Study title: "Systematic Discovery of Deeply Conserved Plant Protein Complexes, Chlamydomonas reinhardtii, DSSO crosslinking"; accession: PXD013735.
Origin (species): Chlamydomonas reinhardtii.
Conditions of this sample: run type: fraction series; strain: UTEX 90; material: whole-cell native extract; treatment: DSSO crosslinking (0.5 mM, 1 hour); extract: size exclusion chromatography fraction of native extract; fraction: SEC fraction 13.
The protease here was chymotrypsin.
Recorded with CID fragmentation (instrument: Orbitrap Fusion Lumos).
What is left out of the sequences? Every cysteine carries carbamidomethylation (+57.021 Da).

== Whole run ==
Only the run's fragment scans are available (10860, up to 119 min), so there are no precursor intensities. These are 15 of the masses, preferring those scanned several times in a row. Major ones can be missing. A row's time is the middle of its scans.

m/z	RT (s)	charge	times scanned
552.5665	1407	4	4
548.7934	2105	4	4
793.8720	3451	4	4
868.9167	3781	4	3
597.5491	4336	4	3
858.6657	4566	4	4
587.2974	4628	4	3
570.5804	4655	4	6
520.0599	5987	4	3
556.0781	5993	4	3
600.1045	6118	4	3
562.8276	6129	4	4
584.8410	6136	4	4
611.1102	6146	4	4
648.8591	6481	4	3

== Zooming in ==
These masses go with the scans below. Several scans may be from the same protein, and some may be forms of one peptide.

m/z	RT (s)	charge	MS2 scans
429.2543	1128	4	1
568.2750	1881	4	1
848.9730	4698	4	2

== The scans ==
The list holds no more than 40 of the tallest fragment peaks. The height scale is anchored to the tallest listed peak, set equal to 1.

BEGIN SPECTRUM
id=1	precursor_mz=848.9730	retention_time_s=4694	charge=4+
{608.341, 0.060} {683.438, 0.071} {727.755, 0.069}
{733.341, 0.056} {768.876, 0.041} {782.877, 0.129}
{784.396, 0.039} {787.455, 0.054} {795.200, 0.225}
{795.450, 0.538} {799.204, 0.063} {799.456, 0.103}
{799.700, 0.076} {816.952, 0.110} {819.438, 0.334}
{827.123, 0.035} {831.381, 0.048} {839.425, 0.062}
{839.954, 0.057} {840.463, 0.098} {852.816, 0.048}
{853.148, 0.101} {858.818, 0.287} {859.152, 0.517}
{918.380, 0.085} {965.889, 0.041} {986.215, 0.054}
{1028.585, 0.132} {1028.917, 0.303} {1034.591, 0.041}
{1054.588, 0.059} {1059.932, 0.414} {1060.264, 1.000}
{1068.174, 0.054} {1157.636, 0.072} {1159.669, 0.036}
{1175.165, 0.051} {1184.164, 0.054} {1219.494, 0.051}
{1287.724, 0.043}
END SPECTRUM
Interpreted peaks: 1060.264 y32^3+i, 795.450 y32^4+i, 859.152 b26^3+i, 1059.932 y32^3, 819.438 y8, 1028.917 b32^3+i, 858.818 b26^3, 795.200 y32^4, 1028.585 b32^3, 1287.724 b26^2
Candidate peptides:
  NTPADVIGVRGSDVIIVGRGVIKAADPAAAAKQY 60%

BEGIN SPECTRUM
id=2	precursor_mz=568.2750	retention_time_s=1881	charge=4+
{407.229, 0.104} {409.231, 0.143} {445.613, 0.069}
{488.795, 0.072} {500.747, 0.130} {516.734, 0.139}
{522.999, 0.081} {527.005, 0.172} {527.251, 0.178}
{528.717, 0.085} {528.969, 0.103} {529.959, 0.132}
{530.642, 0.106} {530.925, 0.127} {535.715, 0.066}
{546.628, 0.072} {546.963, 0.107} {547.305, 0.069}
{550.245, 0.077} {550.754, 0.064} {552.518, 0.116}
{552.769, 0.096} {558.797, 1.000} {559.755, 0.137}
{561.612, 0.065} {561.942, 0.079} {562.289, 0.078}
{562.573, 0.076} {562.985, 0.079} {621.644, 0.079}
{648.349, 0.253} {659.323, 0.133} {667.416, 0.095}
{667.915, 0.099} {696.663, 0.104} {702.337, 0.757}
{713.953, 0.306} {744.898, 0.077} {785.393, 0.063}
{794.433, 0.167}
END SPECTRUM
Interpreted peaks: nothing assigned
Candidate peptides: no peptide assigned

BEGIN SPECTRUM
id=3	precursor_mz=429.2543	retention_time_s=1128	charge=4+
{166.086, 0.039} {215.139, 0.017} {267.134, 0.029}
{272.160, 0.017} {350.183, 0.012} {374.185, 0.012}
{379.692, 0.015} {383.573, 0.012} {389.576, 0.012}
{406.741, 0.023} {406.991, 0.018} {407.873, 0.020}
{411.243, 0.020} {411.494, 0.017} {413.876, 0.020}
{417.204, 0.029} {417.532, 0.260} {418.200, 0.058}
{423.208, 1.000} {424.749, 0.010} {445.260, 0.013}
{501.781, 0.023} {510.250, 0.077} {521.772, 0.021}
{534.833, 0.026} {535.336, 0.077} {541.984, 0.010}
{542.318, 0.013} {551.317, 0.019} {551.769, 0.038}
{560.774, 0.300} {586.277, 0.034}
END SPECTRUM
Interpreted peaks: 501.781 y9^2, 551.317 y10^2, 542.318 y10-H2O^2, 424.749 prec-H2O^4
Candidate peptides:
  TRNKLVTEEVAAKVR 40%

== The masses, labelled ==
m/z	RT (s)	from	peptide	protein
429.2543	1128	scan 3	TRNKLVTEEVAAKVR (only a guess)	Uridine 5'-monophosphate synthase (A0A2K3E7W9), if the peptide is right
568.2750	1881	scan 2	unassigned	-
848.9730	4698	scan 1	NTPADVIGVRGSDVIIVGRGVIKAADPAAAAKQY (uncertain)	Uridine 5'-monophosphate synthase (A0A2K3E7W9), if the peptide is right